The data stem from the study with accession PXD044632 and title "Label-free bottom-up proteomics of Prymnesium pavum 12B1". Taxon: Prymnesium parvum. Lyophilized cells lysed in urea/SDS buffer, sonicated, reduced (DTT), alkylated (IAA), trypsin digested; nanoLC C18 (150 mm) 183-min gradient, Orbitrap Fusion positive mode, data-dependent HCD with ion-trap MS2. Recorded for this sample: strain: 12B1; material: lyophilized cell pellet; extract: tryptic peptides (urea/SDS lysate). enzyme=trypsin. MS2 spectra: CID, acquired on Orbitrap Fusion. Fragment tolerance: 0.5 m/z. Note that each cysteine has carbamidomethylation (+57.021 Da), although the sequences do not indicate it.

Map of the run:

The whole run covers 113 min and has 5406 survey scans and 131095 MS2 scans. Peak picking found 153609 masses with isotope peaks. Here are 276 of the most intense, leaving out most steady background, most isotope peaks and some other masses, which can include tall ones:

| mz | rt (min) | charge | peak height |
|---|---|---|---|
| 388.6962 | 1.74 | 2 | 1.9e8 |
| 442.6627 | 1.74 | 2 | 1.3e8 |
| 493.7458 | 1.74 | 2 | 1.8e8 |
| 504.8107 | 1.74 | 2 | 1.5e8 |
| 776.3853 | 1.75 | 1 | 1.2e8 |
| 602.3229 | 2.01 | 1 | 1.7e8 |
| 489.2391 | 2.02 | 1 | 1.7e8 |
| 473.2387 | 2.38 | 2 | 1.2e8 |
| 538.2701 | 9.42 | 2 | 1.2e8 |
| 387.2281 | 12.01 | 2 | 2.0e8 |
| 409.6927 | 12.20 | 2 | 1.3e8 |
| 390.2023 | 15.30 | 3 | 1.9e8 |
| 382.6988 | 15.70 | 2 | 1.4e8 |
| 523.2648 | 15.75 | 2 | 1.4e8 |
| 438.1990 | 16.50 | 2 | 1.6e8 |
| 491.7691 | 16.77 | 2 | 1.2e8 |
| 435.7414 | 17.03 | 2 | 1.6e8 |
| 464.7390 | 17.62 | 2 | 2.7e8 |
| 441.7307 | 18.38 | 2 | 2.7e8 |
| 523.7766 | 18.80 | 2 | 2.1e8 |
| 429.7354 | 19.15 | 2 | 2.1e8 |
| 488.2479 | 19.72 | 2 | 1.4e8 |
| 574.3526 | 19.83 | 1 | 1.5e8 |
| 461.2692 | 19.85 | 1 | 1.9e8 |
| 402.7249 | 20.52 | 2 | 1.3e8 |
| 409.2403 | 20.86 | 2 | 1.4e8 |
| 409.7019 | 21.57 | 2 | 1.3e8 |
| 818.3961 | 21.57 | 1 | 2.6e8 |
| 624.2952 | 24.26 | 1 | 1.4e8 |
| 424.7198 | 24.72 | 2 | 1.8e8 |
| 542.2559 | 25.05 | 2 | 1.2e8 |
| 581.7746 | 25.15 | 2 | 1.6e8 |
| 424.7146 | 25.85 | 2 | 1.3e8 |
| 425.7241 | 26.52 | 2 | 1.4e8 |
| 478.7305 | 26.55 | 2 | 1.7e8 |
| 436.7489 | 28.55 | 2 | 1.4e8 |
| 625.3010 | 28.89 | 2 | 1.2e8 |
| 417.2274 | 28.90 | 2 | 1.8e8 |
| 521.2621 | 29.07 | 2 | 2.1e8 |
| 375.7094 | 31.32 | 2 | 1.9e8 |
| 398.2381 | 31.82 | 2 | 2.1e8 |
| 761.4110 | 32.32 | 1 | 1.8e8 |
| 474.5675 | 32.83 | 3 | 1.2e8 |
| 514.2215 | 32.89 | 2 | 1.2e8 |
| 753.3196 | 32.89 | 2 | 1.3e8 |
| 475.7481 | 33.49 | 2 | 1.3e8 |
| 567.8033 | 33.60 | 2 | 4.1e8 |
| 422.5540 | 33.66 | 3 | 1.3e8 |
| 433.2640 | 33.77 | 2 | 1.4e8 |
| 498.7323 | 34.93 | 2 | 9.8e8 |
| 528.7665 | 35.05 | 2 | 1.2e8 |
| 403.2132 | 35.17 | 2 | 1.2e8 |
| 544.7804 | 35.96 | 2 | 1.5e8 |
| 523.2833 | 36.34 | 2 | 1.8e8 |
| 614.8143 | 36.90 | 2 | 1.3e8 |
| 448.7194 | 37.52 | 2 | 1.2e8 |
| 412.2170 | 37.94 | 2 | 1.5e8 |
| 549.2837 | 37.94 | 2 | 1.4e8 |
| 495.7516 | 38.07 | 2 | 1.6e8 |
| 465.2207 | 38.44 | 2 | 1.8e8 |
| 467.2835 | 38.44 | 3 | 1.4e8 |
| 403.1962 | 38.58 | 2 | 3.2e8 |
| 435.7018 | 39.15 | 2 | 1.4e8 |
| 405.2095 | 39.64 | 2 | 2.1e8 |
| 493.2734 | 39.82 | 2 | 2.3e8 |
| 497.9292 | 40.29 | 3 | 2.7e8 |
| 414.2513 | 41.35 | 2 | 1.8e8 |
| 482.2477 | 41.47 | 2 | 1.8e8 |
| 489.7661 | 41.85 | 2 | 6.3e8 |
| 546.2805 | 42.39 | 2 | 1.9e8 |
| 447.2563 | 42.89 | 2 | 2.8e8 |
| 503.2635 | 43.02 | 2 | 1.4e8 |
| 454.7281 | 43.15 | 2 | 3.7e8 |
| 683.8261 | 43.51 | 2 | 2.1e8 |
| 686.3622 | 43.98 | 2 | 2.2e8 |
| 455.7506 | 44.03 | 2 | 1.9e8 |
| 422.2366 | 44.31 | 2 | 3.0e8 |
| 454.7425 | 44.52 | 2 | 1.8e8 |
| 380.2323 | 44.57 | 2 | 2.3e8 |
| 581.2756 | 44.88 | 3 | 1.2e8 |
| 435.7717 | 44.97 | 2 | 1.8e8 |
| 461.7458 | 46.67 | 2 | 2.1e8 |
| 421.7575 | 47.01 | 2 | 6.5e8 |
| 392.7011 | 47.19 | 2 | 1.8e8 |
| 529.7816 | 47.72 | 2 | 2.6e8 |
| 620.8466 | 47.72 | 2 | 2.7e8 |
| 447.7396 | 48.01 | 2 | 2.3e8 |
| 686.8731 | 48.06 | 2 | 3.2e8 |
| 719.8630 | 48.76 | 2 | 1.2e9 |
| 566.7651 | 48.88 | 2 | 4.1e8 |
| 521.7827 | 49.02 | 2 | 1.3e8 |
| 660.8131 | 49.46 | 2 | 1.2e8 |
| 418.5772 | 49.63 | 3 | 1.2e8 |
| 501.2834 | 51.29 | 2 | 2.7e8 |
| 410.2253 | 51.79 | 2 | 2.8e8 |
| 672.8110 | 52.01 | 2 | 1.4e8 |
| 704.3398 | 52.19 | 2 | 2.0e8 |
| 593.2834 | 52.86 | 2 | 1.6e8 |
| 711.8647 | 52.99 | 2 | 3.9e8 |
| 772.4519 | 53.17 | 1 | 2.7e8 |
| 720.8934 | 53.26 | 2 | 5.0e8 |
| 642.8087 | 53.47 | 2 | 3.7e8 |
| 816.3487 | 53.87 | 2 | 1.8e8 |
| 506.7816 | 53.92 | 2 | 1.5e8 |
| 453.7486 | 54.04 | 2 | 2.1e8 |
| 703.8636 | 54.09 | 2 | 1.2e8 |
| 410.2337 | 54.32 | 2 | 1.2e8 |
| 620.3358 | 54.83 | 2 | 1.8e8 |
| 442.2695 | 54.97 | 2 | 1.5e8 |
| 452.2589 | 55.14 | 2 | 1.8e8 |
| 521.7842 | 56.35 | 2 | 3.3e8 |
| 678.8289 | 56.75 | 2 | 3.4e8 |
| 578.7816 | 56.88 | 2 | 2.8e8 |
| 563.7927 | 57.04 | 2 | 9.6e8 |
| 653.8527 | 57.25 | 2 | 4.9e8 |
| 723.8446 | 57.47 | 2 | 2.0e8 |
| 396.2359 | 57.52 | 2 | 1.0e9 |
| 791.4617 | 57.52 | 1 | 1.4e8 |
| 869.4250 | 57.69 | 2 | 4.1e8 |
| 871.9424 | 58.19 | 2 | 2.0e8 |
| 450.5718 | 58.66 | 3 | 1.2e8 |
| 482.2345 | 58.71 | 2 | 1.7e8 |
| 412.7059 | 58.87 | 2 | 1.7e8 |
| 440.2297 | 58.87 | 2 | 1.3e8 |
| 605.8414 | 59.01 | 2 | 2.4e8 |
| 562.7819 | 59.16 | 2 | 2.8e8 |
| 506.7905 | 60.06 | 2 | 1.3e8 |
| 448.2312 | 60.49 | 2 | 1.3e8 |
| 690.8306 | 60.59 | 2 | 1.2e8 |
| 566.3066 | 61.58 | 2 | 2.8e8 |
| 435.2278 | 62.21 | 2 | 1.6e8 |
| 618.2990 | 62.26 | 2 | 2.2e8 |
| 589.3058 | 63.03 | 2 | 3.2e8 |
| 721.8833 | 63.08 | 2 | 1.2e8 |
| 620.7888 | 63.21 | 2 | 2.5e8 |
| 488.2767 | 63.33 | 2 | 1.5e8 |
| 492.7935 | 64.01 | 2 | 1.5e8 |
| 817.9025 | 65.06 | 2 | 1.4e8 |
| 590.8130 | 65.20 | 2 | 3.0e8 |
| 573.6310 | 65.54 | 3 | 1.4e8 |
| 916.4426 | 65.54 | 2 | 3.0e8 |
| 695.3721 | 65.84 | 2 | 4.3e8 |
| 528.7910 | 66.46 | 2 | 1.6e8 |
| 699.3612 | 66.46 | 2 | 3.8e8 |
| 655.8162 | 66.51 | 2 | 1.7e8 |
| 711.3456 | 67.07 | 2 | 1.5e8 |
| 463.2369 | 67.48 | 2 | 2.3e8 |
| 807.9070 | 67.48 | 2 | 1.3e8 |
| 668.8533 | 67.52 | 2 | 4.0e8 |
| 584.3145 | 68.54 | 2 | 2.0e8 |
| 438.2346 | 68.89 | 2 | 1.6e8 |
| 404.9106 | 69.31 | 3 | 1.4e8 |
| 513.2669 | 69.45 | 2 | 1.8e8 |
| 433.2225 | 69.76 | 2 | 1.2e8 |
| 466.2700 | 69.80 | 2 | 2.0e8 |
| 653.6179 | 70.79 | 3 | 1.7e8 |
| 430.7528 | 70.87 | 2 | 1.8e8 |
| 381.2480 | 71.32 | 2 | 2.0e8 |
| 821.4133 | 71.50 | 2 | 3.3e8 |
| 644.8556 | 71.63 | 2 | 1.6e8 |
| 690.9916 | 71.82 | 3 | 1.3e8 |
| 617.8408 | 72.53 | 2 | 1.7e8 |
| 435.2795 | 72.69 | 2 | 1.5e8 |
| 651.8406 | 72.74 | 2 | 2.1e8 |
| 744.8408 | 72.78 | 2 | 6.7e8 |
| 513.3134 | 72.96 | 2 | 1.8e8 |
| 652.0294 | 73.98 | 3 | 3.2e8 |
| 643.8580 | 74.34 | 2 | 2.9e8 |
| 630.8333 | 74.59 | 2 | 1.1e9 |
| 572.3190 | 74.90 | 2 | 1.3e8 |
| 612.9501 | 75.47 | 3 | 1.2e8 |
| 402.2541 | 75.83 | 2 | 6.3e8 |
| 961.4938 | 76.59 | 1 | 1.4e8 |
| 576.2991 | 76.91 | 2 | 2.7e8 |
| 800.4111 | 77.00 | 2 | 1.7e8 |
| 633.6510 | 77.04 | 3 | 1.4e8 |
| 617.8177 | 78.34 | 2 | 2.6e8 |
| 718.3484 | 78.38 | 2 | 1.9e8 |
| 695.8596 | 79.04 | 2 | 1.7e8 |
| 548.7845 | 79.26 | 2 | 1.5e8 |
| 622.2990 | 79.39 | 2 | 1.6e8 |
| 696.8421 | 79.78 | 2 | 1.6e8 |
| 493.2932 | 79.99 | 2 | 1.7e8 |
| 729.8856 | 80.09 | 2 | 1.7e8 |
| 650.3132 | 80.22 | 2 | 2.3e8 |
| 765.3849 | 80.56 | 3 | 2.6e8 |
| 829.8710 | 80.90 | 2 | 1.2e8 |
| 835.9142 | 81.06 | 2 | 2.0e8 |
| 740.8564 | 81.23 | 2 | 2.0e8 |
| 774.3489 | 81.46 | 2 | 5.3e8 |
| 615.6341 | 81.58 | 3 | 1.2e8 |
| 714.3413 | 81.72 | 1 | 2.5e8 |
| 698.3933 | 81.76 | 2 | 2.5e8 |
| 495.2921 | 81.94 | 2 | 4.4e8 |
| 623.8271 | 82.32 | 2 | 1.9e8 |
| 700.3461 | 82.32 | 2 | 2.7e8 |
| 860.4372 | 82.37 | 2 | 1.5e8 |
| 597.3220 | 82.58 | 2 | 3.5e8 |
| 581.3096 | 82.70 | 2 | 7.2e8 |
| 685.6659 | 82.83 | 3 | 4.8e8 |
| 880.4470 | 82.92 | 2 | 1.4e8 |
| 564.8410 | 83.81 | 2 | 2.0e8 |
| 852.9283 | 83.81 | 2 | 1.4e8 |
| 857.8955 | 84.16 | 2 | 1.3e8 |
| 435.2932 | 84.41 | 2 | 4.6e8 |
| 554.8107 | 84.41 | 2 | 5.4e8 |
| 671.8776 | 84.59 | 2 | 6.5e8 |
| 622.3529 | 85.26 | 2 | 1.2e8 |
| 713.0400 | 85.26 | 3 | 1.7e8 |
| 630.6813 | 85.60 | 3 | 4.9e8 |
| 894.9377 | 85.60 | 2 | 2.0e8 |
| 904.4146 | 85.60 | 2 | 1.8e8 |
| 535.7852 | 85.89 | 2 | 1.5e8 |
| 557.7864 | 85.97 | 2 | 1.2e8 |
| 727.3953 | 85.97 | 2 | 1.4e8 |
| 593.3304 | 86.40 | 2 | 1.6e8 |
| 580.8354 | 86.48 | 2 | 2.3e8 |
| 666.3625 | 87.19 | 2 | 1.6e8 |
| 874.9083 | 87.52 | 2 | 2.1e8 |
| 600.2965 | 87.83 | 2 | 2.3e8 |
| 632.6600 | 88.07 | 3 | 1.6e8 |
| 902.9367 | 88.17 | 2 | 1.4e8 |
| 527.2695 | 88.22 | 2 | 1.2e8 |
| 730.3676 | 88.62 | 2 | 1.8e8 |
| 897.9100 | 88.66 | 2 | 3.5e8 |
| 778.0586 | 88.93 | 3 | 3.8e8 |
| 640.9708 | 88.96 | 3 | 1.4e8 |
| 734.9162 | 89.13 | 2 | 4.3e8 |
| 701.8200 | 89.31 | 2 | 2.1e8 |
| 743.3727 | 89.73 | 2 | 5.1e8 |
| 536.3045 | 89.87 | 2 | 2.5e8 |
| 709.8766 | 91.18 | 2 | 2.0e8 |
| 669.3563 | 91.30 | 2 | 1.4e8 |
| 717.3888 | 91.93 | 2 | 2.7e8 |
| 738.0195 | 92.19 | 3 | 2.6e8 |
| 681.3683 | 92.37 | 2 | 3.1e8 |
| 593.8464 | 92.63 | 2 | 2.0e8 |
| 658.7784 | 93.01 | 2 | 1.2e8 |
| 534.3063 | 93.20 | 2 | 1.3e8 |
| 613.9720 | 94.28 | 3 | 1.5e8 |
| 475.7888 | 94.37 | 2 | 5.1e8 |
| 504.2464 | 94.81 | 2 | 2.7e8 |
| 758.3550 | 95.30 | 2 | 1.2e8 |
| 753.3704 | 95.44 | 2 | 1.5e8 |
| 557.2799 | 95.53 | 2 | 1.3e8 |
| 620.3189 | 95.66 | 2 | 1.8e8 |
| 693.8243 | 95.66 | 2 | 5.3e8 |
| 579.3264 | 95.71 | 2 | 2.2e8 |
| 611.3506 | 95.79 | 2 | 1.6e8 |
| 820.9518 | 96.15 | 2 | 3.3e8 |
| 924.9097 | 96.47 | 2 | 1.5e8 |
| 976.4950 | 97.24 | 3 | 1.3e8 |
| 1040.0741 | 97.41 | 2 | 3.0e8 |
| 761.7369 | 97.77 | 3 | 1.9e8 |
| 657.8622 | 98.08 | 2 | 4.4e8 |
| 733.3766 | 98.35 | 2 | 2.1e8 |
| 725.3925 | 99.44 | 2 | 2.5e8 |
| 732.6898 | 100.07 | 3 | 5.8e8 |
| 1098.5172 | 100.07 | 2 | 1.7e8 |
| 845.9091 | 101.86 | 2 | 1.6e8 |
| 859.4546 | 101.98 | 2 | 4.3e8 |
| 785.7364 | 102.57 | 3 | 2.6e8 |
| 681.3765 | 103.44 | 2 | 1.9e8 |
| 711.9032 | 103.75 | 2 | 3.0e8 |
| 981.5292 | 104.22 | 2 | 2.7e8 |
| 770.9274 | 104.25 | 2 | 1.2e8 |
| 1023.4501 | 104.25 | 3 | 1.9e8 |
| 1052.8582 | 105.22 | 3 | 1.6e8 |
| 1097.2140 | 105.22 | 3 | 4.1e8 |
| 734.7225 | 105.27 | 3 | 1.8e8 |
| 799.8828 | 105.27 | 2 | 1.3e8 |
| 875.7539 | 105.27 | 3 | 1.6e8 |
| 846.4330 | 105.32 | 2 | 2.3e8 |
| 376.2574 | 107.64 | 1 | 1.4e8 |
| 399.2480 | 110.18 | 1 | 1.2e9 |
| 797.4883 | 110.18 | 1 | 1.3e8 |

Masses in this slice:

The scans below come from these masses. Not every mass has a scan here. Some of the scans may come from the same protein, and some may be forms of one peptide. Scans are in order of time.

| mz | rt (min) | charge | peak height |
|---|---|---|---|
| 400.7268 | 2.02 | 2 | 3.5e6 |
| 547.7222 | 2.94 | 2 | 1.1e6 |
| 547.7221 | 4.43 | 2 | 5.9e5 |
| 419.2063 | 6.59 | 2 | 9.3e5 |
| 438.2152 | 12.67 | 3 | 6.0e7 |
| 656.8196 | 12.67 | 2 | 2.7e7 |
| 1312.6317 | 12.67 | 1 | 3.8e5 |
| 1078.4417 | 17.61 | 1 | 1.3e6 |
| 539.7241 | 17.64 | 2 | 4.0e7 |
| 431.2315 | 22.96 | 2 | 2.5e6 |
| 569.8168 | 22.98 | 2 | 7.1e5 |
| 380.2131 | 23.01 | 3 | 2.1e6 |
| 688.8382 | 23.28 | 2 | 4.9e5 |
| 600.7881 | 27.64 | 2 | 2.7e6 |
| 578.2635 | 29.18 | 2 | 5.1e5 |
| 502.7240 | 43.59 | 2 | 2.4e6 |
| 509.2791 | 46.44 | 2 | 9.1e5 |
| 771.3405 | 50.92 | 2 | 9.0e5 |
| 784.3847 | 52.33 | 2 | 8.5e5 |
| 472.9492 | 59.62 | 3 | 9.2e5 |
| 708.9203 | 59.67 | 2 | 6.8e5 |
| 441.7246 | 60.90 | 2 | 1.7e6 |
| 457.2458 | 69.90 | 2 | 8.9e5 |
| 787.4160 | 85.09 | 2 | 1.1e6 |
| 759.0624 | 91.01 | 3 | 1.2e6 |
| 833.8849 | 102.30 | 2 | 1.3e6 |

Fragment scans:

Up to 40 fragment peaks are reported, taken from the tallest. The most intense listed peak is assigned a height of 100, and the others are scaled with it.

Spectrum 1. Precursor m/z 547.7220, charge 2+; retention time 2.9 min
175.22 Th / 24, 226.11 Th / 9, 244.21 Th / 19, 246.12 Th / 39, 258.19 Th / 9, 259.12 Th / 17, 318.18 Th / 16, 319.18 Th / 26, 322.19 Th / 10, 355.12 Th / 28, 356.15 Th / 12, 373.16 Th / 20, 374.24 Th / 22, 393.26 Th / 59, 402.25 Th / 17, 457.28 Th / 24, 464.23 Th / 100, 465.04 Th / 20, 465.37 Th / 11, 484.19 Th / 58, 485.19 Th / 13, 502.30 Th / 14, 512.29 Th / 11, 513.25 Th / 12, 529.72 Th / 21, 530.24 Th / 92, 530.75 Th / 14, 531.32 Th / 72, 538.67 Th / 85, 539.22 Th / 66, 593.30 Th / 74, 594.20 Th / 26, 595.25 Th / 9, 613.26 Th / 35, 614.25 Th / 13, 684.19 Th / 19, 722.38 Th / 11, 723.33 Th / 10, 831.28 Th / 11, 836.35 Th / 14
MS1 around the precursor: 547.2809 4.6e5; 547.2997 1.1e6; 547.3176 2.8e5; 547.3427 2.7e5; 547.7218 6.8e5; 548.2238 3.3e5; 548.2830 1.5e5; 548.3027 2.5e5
Best hit: EENEEAM[Oxidation]AR (99%)
Protein: PS II complex 12 kDa extrinsic protein (AB1Y20_004426, A0AB34IW75)
What each peak is:
175.22  y1
246.12  y2
393.26  y3
464.23  y4
593.30  y5
722.38  y6
836.35  y7
259.12  b2
373.16  b3
502.30  b4
355.12  b3-H2O
484.19  b4-H2O
613.26  b5-H2O
684.19  b6-H2O
831.28  b7-H2O
538.67  parent-H2O 2+
465.04  y4 isotope
594.20  y5 isotope

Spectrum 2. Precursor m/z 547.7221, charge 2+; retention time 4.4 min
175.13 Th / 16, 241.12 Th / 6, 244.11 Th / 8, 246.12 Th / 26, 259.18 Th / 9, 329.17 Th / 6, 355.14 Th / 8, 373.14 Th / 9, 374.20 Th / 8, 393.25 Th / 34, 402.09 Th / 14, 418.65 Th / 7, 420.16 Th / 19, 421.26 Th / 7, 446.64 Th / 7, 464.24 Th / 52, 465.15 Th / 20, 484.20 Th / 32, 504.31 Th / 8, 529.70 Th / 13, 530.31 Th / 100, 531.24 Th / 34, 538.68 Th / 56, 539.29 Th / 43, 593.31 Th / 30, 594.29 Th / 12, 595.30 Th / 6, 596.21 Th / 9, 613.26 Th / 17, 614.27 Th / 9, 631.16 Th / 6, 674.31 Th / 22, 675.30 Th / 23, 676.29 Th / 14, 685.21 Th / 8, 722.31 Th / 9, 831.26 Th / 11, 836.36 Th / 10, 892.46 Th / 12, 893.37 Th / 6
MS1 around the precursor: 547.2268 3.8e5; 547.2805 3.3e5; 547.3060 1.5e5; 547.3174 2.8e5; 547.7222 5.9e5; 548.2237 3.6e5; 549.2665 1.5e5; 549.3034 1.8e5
The same precursor as scan 1, but 2 min later. The peaks in common include scan 1's b3, y1, y2, y3, y4, y5, y6 and y7.
Best hit: EENEEAM[Oxidation]AR (99%)
Protein: PS II complex 12 kDa extrinsic protein (AB1Y20_004426, A0AB34IW75)
What each peak is:
175.13  y1
246.12  y2
393.25  y3
464.24  y4
593.31  y5
722.31  y6
836.36  y7
418.65  y7 2+
259.18  b2
373.14  b3
631.16  b5
241.12  b2-H2O
355.14  b3-H2O
484.20  b4-H2O
613.26  b5-H2O
685.21  b6-NH3
831.26  b7-H2O
674.31  a6
538.68  parent-H2O 2+
465.15  y4 isotope
594.29  y5 isotope
614.27  b5-H2O isotope

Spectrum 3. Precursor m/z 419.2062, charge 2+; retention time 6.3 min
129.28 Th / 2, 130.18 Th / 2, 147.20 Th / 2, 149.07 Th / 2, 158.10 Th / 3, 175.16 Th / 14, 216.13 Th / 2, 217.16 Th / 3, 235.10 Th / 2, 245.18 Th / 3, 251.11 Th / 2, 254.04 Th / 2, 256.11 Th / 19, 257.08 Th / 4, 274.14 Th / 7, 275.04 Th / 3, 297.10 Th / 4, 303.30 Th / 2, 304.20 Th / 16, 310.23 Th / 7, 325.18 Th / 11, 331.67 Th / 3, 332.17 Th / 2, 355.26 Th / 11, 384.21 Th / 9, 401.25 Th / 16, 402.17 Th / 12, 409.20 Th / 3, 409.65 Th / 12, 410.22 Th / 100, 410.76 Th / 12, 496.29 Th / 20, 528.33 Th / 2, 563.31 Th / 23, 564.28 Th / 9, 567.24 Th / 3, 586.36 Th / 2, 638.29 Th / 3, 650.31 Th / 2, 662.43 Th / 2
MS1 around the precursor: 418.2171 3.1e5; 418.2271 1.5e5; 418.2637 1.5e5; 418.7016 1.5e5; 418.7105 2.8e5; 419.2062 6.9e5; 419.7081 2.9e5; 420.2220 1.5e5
Best hit: QAAAGEYK (99%)
Protein: CFA20 domain-containing protein (AB1Y20_022849, A0AB34JEJ0)
What each peak is:
147.20  y1
310.23  y2
496.29  y4
567.24  y5
638.29  y6
355.26  y7 2+
528.33  b6
254.04  b3-NH3
325.18  b4-NH3
410.22  parent-H2O 2+

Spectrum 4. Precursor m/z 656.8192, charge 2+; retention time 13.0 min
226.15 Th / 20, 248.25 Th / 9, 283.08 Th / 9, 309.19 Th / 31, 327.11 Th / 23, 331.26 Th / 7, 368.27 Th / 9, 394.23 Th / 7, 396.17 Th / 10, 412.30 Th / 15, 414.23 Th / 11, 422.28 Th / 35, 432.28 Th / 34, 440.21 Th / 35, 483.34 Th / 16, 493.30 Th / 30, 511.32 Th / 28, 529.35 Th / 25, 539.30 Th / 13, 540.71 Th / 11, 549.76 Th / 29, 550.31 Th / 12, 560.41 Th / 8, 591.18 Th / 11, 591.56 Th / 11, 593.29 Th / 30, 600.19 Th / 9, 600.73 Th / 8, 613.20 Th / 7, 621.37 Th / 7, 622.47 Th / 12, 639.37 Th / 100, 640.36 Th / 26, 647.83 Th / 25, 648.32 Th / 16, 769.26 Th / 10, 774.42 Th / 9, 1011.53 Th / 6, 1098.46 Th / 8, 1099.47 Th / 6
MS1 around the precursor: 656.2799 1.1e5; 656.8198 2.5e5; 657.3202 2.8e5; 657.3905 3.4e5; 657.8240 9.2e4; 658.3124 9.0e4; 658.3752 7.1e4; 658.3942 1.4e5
Best hit: ITSGGKDDGYATK (99%)
Protein: PS II complex 12 kDa extrinsic protein (AB1Y20_004426, A0AB34IW75)
What each peak is:
248.25  y2
539.30  y5
769.26  y7
1011.53  y10
1098.46  y11
549.76  y11 2+
600.19  y12 2+
774.42  b8
440.21  y8-H2O 2+
331.26  a4
647.83  parent-H2O 2+
1099.47  y11 isotope

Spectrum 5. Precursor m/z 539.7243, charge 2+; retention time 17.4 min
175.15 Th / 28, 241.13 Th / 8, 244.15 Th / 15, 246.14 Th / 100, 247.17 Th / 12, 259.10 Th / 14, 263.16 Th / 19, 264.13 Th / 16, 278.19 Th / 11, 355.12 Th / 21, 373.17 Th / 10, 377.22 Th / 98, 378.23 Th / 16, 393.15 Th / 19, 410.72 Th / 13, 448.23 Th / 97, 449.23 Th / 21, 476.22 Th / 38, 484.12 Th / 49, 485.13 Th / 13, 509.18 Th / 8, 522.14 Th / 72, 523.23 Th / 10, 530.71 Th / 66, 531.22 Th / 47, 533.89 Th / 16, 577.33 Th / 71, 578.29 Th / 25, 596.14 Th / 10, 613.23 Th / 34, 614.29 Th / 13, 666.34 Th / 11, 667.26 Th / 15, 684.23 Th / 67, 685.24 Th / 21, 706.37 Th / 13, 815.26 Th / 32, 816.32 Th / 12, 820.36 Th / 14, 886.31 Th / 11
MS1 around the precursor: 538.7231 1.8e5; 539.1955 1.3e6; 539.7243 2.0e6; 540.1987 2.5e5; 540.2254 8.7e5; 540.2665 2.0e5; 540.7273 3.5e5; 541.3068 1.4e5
Against scan 1, the neutral mass is about 16.00 Da lighter. Recurring here: scan 1's b2, b3, y1 and y2. Moved by the same mass: that scan's y3 to 377.22, y4 to 448.23, y5 to 577.33, y6 to 706.37, y7 to 820.36.
Best hit: EENEEAMAR (99%)
Protein: PS II complex 12 kDa extrinsic protein (AB1Y20_004426, A0AB34IW75)
What each peak is:
175.15  y1
246.14  y2
377.22  y3
448.23  y4
577.33  y5
706.37  y6
820.36  y7
410.72  y7 2+
259.10  b2
373.17  b3
241.13  b2-H2O
355.12  b3-H2O
613.23  b5-H2O
684.23  b6-H2O
815.26  b7-H2O
886.31  b8-H2O
530.71  parent-H2O 2+
378.23  y3 isotope
449.23  y4 isotope
578.29  y5 isotope
614.29  b5-H2O isotope

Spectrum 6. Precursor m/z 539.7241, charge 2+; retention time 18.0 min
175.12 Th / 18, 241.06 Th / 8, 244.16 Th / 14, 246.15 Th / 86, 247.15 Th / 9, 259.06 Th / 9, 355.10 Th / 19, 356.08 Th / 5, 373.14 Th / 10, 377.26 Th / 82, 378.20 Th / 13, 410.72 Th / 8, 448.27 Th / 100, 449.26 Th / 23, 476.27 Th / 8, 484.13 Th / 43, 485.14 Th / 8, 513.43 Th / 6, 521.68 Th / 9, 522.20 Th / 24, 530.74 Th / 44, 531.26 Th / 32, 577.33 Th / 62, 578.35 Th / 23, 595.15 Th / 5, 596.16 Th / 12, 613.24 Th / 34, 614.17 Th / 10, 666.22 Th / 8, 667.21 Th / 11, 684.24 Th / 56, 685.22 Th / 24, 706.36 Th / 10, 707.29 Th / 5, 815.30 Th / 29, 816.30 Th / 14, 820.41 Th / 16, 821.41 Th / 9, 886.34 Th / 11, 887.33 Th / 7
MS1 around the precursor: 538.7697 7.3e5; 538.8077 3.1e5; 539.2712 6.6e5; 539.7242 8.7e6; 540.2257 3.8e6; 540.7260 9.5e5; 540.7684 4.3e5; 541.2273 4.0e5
Same precursor as scan 5. Shared peaks include that scan's y1, y2, y3, y4, y5, y6, y7 and y7 2+.
Best hit: EENEEAMAR (99%)
Protein: PS II complex 12 kDa extrinsic protein (AB1Y20_004426, A0AB34IW75)
What each peak is:
175.12  y1
246.15  y2
377.26  y3
448.27  y4
577.33  y5
706.36  y6
820.41  y7
410.72  y7 2+
259.06  b2
373.14  b3
241.06  b2-H2O
355.10  b3-H2O
484.13  b4-H2O
613.24  b5-H2O
684.24  b6-H2O
815.30  b7-H2O
886.34  b8-H2O
530.74  parent-H2O 2+
378.20  y3 isotope
449.26  y4 isotope
578.35  y5 isotope
614.17  b5-H2O isotope
707.29  y6 isotope
821.41  y7 isotope

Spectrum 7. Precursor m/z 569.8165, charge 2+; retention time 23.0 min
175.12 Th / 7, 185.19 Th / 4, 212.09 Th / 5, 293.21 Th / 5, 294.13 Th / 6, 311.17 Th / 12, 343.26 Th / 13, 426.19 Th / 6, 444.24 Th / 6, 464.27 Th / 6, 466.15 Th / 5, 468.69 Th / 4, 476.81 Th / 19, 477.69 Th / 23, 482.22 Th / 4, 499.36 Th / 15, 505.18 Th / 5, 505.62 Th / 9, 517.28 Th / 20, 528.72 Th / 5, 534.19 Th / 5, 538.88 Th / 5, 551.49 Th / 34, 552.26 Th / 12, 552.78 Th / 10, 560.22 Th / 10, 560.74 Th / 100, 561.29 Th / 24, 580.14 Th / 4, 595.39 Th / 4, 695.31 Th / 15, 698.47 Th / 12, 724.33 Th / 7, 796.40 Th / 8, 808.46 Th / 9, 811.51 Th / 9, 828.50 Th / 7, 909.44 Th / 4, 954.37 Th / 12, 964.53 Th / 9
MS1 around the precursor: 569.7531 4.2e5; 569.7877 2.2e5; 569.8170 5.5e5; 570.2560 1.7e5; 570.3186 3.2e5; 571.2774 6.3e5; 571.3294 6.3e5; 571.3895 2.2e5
Best hit: NPVISERPAR (99%)
Protein: EF-hand domain-containing protein (AB1Y20_015666, A0AB34K167)
What each peak is:
175.12  y1
343.26  y3
499.36  y4
828.50  y7
464.27  y8 2+
212.09  b2
311.17  b3
796.40  b7
964.53  b9
482.22  y4-NH3
811.51  y7-NH3
909.44  y8-H2O
293.21  b3-H2O
294.13  b3-NH3
560.74  parent-H2O 2+

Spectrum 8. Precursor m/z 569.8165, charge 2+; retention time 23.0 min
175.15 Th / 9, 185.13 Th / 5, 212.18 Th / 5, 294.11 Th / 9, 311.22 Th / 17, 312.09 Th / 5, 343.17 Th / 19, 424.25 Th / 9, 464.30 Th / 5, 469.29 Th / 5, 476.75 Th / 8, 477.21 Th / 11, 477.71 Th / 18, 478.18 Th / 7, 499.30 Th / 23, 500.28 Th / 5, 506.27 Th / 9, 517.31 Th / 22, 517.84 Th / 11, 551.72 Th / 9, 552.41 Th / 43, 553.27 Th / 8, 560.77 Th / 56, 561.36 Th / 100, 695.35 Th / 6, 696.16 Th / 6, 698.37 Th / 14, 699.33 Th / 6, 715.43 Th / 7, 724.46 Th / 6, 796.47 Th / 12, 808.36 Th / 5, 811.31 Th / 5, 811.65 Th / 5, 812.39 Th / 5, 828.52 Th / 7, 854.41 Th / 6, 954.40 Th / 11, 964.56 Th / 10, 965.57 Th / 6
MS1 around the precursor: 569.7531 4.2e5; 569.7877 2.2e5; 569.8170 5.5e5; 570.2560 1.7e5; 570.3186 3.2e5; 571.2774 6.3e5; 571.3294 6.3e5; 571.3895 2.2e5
The same precursor as scan 7 and at about the same time. Shared peaks include scan 7's b3, b7, b9, y1, y3, y4, y7 and y8 2+.
Best hit: NPVISERPAR (99%)
Protein: EF-hand domain-containing protein (AB1Y20_015666, A0AB34K167)
What each peak is:
175.15  y1
343.17  y3
499.30  y4
715.43  y6
828.52  y7
464.30  y8 2+
212.18  b2
311.22  b3
424.25  b4
796.47  b7
964.56  b9
698.37  y6-NH3
294.11  b3-NH3
560.77  parent-H2O 2+
500.28  y4 isotope
699.33  y6-NH3 isotope
965.57  b9 isotope

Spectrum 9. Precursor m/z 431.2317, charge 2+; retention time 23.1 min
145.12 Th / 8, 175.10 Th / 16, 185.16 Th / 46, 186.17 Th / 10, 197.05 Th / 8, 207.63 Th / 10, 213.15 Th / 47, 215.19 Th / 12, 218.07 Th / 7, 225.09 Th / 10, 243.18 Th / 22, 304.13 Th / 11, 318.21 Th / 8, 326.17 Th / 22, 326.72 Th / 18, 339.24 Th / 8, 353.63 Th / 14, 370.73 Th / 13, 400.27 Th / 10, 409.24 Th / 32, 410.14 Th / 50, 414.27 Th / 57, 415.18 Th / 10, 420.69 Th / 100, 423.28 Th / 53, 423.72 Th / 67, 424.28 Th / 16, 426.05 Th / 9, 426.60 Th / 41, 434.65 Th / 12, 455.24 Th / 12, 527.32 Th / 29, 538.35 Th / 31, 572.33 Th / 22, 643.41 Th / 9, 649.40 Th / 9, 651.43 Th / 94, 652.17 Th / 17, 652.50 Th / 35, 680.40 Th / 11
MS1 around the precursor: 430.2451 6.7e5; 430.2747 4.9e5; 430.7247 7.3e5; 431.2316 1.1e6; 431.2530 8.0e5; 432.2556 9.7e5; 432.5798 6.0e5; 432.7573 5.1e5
Best hit: no peptide assigned

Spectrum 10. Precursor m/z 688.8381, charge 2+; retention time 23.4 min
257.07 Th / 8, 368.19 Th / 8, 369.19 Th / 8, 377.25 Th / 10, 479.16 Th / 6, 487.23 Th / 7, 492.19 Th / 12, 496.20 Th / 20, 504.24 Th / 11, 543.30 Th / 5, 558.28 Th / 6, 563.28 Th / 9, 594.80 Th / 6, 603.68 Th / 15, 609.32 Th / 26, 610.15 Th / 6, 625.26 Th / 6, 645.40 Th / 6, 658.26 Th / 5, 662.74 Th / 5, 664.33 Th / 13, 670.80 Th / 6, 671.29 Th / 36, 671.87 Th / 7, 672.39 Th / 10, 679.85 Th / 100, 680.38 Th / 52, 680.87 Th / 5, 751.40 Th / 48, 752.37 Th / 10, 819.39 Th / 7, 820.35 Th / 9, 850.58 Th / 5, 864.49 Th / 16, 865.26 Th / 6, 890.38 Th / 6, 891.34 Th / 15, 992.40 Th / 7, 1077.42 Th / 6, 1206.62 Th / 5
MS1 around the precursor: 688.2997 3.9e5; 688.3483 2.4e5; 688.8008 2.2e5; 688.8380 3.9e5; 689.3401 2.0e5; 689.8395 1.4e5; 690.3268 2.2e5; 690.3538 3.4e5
Best hit: QQQQLSTADTTR (99%)
Protein: Uncharacterized protein (AB1Y20_022719, A0AB34JH48)
What each peak is:
377.25  y3
492.19  y4
563.28  y5
664.33  y6
751.40  y7
864.49  y8
992.40  y9
257.07  b2
368.19  b3-NH3
496.20  b4-NH3
609.32  b5-NH3
679.85  parent-H2O 2+
610.15  b5-NH3 isotope
752.37  y7 isotope

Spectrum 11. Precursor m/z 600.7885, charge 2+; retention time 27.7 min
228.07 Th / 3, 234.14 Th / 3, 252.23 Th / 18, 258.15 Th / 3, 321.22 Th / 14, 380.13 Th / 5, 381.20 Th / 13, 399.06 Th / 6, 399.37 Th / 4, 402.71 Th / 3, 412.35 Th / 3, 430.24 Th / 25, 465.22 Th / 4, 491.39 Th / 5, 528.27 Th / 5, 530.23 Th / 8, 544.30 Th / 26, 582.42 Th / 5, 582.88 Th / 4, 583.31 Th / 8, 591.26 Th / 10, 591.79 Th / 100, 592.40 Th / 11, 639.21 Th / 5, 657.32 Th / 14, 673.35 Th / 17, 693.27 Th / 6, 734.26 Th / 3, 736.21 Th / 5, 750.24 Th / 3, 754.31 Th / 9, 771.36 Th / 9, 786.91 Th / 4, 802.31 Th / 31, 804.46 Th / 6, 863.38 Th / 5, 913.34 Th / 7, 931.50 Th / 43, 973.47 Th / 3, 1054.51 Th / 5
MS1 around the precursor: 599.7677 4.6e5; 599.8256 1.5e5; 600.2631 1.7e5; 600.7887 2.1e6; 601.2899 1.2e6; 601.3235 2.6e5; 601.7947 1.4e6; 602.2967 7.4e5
Best hit: [Formyl]-IKEEENPGEK (85%); anything else (15%)
Protein: PS II complex 12 kDa extrinsic protein (AB1Y20_004426, A0AB34IW75)
What each peak is:
430.24  y4
544.30  y5
673.35  y6
802.31  y7
931.50  y8
530.23  y9 2+
399.37  b3
528.27  b4
657.32  b5
771.36  b6
1054.51  b9
258.15  y2-H2O
412.35  y4-H2O
913.34  y8-H2O
252.23  b2-H2O
381.20  b3-H2O
754.31  b6-NH3
591.79  parent-H2O 2+

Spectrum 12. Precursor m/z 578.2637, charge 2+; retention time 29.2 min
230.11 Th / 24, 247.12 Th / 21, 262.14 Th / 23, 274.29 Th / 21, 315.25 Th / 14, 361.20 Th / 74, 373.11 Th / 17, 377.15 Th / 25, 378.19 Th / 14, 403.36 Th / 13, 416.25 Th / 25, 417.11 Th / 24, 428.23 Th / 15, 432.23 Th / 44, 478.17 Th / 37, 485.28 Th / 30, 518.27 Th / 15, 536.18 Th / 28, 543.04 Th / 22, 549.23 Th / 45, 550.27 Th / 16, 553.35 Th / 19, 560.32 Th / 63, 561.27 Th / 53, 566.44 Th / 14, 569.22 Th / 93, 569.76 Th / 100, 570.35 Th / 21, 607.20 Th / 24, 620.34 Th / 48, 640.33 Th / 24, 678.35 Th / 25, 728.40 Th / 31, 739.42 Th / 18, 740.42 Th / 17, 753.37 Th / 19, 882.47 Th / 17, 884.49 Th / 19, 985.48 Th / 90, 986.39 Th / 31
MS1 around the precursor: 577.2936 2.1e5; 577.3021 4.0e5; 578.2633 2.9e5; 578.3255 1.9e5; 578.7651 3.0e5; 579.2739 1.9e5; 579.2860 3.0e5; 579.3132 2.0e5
Best hit: AVSDYAATDSR (99%)
Protein: Uncharacterized protein (AB1Y20_014371, A0AB34IFM1)
What each peak is:
262.14  y2
377.15  y3
478.17  y4
549.23  y5
620.34  y6
985.48  y9
373.11  b4
536.18  b5
607.20  b6
678.35  b7
518.27  b5-H2O
230.11  a3
569.22  parent-H2O 2+
550.27  y5 isotope
986.39  y9 isotope

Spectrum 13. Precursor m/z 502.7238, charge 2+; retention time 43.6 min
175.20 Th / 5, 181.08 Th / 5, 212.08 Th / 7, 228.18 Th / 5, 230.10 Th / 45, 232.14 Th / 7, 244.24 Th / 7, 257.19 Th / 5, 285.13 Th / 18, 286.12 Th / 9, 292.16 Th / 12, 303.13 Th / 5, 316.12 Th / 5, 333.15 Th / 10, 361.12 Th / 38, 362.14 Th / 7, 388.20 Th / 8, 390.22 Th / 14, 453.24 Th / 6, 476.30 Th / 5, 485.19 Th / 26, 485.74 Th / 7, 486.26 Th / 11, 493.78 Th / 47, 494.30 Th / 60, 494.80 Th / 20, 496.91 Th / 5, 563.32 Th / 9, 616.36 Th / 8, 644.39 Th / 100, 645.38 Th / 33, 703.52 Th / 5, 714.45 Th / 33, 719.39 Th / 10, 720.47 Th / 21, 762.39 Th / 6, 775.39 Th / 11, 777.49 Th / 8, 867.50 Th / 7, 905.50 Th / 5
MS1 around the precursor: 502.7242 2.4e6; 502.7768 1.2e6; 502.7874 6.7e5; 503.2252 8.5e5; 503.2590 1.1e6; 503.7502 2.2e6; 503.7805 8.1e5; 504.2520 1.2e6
Best hit: DNMPDSLGR (95%)
Protein: Mitochondrial carrier protein (AB1Y20_022212, A0AB34JGF3)
What each peak is:
175.20  y1
232.14  y2
644.39  y6
775.39  y7
388.20  y7 2+
230.10  b2
361.12  b3
212.08  b2-H2O
333.15  a3
493.78  parent-H2O 2+
362.14  b3 isotope
645.38  y6 isotope

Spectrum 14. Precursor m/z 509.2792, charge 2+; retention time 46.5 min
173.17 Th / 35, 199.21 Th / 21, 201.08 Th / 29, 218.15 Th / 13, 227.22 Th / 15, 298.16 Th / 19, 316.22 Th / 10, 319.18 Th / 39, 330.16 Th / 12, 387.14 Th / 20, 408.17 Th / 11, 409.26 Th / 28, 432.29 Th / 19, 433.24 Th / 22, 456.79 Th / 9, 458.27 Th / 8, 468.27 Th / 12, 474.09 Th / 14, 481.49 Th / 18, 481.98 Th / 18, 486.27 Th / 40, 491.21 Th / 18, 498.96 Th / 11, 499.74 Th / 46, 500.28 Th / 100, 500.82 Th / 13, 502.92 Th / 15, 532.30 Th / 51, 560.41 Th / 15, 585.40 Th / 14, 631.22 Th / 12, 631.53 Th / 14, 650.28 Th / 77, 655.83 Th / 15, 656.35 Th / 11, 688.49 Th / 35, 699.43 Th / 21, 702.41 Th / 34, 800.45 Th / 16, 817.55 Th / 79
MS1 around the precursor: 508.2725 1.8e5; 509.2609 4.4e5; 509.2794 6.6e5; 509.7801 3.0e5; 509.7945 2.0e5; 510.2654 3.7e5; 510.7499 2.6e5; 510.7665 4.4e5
Best hit: SLEQQLTAK (99%)
Protein: Uncharacterized protein (AB1Y20_014371, A0AB34IFM1)
What each peak is:
218.15  y2
319.18  y3
432.29  y4
560.41  y5
688.49  y6
817.55  y7
409.26  y7 2+
201.08  b2
330.16  b3
458.27  b4
699.43  b6
800.45  b7
173.17  a2
500.28  parent-H2O 2+

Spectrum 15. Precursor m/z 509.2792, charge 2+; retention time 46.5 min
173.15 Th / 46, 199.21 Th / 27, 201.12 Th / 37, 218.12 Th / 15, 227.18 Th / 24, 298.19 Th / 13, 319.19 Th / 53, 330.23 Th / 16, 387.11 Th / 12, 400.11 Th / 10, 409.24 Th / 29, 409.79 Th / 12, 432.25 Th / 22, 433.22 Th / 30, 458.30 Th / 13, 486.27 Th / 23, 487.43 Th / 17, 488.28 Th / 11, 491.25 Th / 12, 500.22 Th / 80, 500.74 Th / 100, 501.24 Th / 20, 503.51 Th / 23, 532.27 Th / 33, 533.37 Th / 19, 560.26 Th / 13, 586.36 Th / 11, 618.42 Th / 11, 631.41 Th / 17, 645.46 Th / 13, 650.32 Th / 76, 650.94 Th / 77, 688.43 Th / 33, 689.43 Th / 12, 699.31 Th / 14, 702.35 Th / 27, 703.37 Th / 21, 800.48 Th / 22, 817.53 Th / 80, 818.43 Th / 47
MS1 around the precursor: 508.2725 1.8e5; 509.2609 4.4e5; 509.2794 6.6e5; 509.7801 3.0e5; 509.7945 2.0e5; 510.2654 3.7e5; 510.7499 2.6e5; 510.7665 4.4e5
Same precursor as scan 14 and at about the same time. Recurring here: that scan's b7, y2, y3, y4, y5, y6, y7 and y7 2+.
Best hit: SLEQQLTAK (99%)
Protein: Uncharacterized protein (AB1Y20_014371, A0AB34IFM1)
What each peak is:
218.12  y2
319.19  y3
432.25  y4
560.26  y5
688.43  y6
817.53  y7
409.24  y7 2+
201.12  b2
330.23  b3
458.30  b4
586.36  b5
699.31  b6
800.48  b7
173.15  a2
500.74  parent-H2O 2+
689.43  y6 isotope
818.43  y7 isotope

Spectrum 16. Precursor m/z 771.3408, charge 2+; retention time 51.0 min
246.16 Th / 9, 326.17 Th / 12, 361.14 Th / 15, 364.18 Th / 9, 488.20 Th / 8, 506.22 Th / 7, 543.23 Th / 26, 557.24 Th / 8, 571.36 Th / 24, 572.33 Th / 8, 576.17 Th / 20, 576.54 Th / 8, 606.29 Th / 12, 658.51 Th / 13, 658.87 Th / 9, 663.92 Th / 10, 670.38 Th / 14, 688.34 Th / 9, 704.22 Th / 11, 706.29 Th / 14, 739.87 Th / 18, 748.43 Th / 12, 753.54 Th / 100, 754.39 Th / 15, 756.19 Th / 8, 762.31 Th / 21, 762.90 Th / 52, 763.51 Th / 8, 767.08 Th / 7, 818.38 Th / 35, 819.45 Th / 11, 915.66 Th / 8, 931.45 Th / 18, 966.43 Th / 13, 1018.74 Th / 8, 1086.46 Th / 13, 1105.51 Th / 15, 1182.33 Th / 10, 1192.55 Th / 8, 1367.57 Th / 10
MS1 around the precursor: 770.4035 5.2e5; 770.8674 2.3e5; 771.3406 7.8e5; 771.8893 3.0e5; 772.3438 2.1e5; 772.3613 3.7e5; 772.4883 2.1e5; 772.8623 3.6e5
Best hit: DSFSSSLNQSQDAR (99%)
Protein: Dynein axonemal intermediate chain 4 (AB1Y20_023715, A0AB34JE85)
What each peak is:
246.16  y2
361.14  y3
576.17  y5
704.22  y6
818.38  y7
931.45  y8
1105.51  y10
1192.55  y11
670.38  y12 2+
966.43  b9
1367.57  b13
506.22  b5-H2O
706.29  b7-H2O
762.31  parent-H2O 2+
819.45  y7 isotope

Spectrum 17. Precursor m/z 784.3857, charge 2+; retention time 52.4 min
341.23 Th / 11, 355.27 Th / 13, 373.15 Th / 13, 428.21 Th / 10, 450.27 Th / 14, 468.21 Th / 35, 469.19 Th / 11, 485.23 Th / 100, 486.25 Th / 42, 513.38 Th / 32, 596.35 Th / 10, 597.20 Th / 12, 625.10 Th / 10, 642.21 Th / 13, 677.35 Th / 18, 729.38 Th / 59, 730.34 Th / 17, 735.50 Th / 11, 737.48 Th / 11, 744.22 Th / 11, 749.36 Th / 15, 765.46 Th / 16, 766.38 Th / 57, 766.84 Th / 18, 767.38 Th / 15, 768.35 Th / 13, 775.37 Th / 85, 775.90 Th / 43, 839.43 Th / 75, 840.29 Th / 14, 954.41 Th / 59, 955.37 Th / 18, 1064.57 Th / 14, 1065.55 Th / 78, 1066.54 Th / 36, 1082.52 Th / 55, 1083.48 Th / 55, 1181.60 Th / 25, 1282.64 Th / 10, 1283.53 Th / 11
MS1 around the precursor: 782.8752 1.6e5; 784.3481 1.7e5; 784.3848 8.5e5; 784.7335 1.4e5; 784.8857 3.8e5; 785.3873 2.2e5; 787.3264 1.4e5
Best hit: ITATVQDGPSIGSANH (99%)
Protein: Dynein axonemal intermediate chain 4 (AB1Y20_023715, A0AB34JE85)
What each peak is:
341.23  y3
428.21  y4
485.23  y5
839.43  y9
954.41  y10
1082.52  y11
1181.60  y12
1282.64  y13
677.35  y14 2+
729.38  b7
1083.48  b11
765.46  y8-NH3
1064.57  y11-H2O
596.35  b6-H2O
597.20  b6-NH3
1065.55  b11-H2O
468.21  b5-H2O or y5-NH3
775.37  parent-H2O 2+
730.34  b7 isotope
840.29  y9 isotope
955.37  y10 isotope
1066.54  b11-H2O isotope

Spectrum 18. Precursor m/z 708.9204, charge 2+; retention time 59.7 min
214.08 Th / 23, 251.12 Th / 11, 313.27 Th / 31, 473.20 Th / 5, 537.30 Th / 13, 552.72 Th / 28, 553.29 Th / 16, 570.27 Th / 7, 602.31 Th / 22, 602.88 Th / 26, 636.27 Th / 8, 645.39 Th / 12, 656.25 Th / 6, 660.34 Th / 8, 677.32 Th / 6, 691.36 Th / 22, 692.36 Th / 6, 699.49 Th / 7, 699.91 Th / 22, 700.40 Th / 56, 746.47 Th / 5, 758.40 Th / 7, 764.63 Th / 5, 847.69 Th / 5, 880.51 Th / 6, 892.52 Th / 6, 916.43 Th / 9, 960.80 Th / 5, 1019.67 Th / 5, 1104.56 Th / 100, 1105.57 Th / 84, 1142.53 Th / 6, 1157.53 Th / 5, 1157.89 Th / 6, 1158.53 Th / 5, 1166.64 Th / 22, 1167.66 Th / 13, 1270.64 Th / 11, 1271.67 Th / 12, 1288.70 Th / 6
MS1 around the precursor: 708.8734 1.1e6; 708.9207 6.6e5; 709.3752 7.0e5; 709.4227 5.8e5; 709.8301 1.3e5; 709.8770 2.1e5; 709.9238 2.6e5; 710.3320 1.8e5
Best hit: KGTGLLTTTANVIK (99%)
Protein: Mitochondrial carrier protein (AB1Y20_022212, A0AB34JGF3)
What each peak is:
473.20  y4
645.39  y6
746.47  y7
537.30  y10 2+
1288.70  y13
570.27  b6
1157.53  b12
1270.64  b13
1271.67  y13-NH3
553.29  b6-NH3
916.43  a10
699.91  parent-H2O 2+

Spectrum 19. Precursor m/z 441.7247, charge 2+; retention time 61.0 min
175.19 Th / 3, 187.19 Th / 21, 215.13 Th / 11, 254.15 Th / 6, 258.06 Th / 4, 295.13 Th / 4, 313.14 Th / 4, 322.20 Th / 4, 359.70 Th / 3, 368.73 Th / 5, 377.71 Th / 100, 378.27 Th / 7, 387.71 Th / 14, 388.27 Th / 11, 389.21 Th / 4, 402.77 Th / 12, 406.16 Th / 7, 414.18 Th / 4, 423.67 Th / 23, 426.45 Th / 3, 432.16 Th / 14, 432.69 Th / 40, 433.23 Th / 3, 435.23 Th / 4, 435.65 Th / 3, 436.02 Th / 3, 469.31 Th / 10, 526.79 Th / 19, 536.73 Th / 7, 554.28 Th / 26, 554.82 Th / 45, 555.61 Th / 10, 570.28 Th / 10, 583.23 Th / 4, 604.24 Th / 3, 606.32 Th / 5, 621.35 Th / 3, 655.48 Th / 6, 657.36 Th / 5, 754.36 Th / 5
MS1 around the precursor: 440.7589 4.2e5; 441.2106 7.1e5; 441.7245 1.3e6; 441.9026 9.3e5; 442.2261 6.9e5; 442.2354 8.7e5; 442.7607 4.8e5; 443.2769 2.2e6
Best hit: AGPSTFFR (99%)
Protein: Mitochondrial carrier protein (AB1Y20_022212, A0AB34JGF3)
What each peak is:
175.19  y1
322.20  y2
469.31  y3
570.28  y4
657.36  y5
754.36  y6
377.71  y6 2+
313.14  b4
414.18  b5
295.13  b4-H2O
432.69  parent-H2O 2+

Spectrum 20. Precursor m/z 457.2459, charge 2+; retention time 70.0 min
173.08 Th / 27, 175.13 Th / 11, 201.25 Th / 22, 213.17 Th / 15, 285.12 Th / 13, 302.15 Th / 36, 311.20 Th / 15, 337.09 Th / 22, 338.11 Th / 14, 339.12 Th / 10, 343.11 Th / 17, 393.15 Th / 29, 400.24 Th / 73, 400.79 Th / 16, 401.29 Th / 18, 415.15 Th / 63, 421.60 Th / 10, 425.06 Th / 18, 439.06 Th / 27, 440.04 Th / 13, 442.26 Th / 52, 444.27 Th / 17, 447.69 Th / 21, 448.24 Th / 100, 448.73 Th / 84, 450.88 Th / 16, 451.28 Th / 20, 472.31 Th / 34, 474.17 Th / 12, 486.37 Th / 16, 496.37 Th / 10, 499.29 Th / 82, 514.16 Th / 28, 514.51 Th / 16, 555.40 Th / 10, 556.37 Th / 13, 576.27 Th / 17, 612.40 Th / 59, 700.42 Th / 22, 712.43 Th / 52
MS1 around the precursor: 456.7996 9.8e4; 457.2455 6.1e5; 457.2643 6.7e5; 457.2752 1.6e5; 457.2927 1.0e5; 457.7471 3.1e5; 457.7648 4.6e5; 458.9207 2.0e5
Best hit: WDIVGAPR (99%)
Protein: Bacterial bifunctional deaminase-reductase C-terminal domain-containing protein (AB1Y20_010028, A0AB34K688)
What each peak is:
175.13  y1
343.11  y3
400.24  y4
499.29  y5
612.40  y6
302.15  b2
415.15  b3
514.16  b4
448.24  parent-H2O 2+

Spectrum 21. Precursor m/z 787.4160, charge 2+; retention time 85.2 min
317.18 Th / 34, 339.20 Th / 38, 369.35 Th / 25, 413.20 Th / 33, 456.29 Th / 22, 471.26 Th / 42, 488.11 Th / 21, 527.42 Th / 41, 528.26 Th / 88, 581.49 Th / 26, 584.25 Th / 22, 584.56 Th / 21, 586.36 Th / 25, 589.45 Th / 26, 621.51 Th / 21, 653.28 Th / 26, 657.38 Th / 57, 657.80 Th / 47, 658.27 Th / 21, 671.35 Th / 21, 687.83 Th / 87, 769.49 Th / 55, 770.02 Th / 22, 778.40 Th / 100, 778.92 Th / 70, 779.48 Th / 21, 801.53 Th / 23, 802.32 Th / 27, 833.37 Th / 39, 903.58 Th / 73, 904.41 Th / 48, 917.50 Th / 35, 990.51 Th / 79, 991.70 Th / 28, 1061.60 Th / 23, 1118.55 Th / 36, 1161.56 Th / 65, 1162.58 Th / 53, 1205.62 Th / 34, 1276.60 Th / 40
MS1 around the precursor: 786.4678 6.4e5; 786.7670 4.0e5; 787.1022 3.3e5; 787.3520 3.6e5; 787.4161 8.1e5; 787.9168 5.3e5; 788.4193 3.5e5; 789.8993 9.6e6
Best hit: ALLASGASPNAAFLDR (90%)
Protein: Uncharacterized protein (AB1Y20_022719, A0AB34JH48)
What each peak is:
621.51  y5
903.58  y8
990.51  y9
1061.60  y10
1118.55  y11
1205.62  y12
1276.60  y13
369.35  b4
456.29  b5
584.25  b7
671.35  b8
653.28  b8-H2O
778.40  parent-H2O 2+
904.41  y8 isotope
991.70  y9 isotope

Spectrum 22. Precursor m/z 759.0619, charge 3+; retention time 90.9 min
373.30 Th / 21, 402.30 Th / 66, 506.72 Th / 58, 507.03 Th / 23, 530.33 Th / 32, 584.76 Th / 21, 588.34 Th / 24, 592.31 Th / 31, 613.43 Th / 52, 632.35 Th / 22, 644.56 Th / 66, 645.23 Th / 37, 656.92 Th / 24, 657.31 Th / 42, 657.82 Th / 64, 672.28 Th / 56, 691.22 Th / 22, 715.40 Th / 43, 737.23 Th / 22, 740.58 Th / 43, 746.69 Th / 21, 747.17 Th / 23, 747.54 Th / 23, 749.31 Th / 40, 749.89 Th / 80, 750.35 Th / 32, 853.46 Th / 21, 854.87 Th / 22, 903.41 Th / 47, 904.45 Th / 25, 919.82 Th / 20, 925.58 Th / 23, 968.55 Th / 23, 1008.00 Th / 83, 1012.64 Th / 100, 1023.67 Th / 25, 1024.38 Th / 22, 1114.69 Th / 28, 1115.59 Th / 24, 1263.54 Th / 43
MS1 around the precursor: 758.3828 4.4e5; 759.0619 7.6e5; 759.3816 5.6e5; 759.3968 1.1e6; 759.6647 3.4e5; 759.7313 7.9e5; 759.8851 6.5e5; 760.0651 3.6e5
Best hit: FLPDKPDGETYPSLAPLSISK (90%)
Protein: EF-hand domain-containing protein (AB1Y20_015666, A0AB34K167)
What each peak is:
644.56  y6
715.40  y7
1012.64  y10
506.72  y10 2+
588.34  y11 2+
1008.00  y19 2+
1263.54  b11
632.35  b11 2+
853.46  b8-NH3

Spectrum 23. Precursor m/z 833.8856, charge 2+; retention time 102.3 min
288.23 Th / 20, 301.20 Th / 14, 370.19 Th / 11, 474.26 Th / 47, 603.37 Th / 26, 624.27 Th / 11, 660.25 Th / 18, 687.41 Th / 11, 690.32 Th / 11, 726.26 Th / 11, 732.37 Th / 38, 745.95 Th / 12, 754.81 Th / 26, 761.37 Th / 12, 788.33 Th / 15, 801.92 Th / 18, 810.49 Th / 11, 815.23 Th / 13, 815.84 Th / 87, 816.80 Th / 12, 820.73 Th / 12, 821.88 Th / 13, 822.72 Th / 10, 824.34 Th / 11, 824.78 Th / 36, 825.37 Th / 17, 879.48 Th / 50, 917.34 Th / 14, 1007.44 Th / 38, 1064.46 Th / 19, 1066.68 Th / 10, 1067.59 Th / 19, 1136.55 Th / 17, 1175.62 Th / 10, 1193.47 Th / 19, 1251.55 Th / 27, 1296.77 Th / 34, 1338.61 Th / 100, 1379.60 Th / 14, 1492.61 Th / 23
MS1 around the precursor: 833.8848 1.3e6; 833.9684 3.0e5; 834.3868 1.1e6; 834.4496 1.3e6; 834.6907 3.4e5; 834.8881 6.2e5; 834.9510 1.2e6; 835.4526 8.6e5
Best hit: SAGLSDEQFEEWIR (99%)
Protein: EF-hand domain-containing protein (AB1Y20_015666, A0AB34K167)
What each peak is:
288.23  y2
474.26  y3
603.37  y4
732.37  y5
879.48  y6
1007.44  y7
1136.55  y8
1251.55  y9
1338.61  y10
726.26  y11 2+
754.81  y12 2+
660.25  b7
788.33  b8
1064.46  b10
1193.47  b11
1379.60  b12
1492.61  b13
745.95  y12-H2O 2+
917.34  b9-H2O
301.20  a4
824.78  parent-H2O 2+

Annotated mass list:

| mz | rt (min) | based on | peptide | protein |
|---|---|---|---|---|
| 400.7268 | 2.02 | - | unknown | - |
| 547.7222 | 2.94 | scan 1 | EENEEAM[Oxidation]AR | PS II complex 12 kDa extrinsic protein (A0AB34IW75) |
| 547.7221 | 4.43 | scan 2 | EENEEAM[Oxidation]AR | PS II complex 12 kDa extrinsic protein (A0AB34IW75) |
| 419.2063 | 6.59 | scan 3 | QAAAGEYK | CFA20 domain-containing protein (A0AB34JEJ0) |
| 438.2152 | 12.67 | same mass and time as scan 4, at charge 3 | ITSGGKDDGYATK | PS II complex 12 kDa extrinsic protein (A0AB34IW75) |
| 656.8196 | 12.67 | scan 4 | ITSGGKDDGYATK | PS II complex 12 kDa extrinsic protein (A0AB34IW75) |
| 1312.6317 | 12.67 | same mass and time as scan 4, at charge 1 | ITSGGKDDGYATK | PS II complex 12 kDa extrinsic protein (A0AB34IW75) |
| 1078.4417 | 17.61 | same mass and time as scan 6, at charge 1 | EENEEAMAR | PS II complex 12 kDa extrinsic protein (A0AB34IW75) |
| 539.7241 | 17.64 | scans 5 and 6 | EENEEAMAR | PS II complex 12 kDa extrinsic protein (A0AB34IW75) |
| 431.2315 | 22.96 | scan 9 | unknown | - |
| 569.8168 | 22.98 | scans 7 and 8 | NPVISERPAR | EF-hand domain-containing protein (A0AB34K167) |
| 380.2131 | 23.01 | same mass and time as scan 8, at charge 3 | NPVISERPAR | EF-hand domain-containing protein (A0AB34K167) |
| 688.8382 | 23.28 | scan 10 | QQQQLSTADTTR | Uncharacterized protein (A0AB34JH48) |
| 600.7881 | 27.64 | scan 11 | [Formyl]-IKEEENPGEK | PS II complex 12 kDa extrinsic protein (A0AB34IW75) |
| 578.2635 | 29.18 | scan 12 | AVSDYAATDSR | Uncharacterized protein (A0AB34IFM1) |
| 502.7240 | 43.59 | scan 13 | DNMPDSLGR | Mitochondrial carrier protein (A0AB34JGF3) |
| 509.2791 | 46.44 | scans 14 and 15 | SLEQQLTAK | Uncharacterized protein (A0AB34IFM1) |
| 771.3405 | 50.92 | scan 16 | DSFSSSLNQSQDAR | Dynein axonemal intermediate chain 4 (A0AB34JE85) |
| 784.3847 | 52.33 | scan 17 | ITATVQDGPSIGSANH | Dynein axonemal intermediate chain 4 (A0AB34JE85) |
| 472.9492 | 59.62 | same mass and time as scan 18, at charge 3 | KGTGLLTTTANVIK | Mitochondrial carrier protein (A0AB34JGF3) |
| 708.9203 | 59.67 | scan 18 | KGTGLLTTTANVIK | Mitochondrial carrier protein (A0AB34JGF3) |
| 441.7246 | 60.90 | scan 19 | AGPSTFFR | Mitochondrial carrier protein (A0AB34JGF3) |
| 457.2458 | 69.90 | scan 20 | WDIVGAPR | Bacterial bifunctional deaminase-reductase C-terminal domain-containing protein (A0AB34K688) |
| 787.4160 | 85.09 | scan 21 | ALLASGASPNAAFLDR | Uncharacterized protein (A0AB34JH48) |
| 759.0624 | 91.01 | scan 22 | FLPDKPDGETYPSLAPLSISK | EF-hand domain-containing protein (A0AB34K167) |
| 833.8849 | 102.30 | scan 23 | SAGLSDEQFEEWIR | EF-hand domain-containing protein (A0AB34K167) |

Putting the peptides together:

- Scans 1, 2, 4, 5, 6 and 11: 3 peptides of PS II complex 12 kDa extrinsic protein (AB1Y20_004426, A0AB34IW75). These scans cover residues 75-83, 107-116 and 146-158 of its 180 residues.
- Scans 7, 8, 22 and 23: 3 peptides of EF-hand domain-containing protein (AB1Y20_015666, A0AB34K167). These scans cover residues 76-106 and 235-248 of its 270 residues.
- Scans 10 and 21: 2 peptides of Uncharacterized protein (AB1Y20_022719, A0AB34JH48). These scans cover residues 195-210 and 291-302 of its 354 residues.
- Scans 12, 14 and 15: 2 peptides of Uncharacterized protein (AB1Y20_014371, A0AB34IFM1). These scans cover residues 233-241 and 638-648 of its 688 residues.
- Scans 13, 18 and 19: 3 peptides of Mitochondrial carrier protein (AB1Y20_022212, A0AB34JGF3). These scans cover residues 116-137 and 166-174 of its 276 residues.
- Scans 16 and 17: 2 peptides of Dynein axonemal intermediate chain 4 (AB1Y20_023715, A0AB34JE85). These scans cover residues 6-19 and 774-789 of its 789 residues.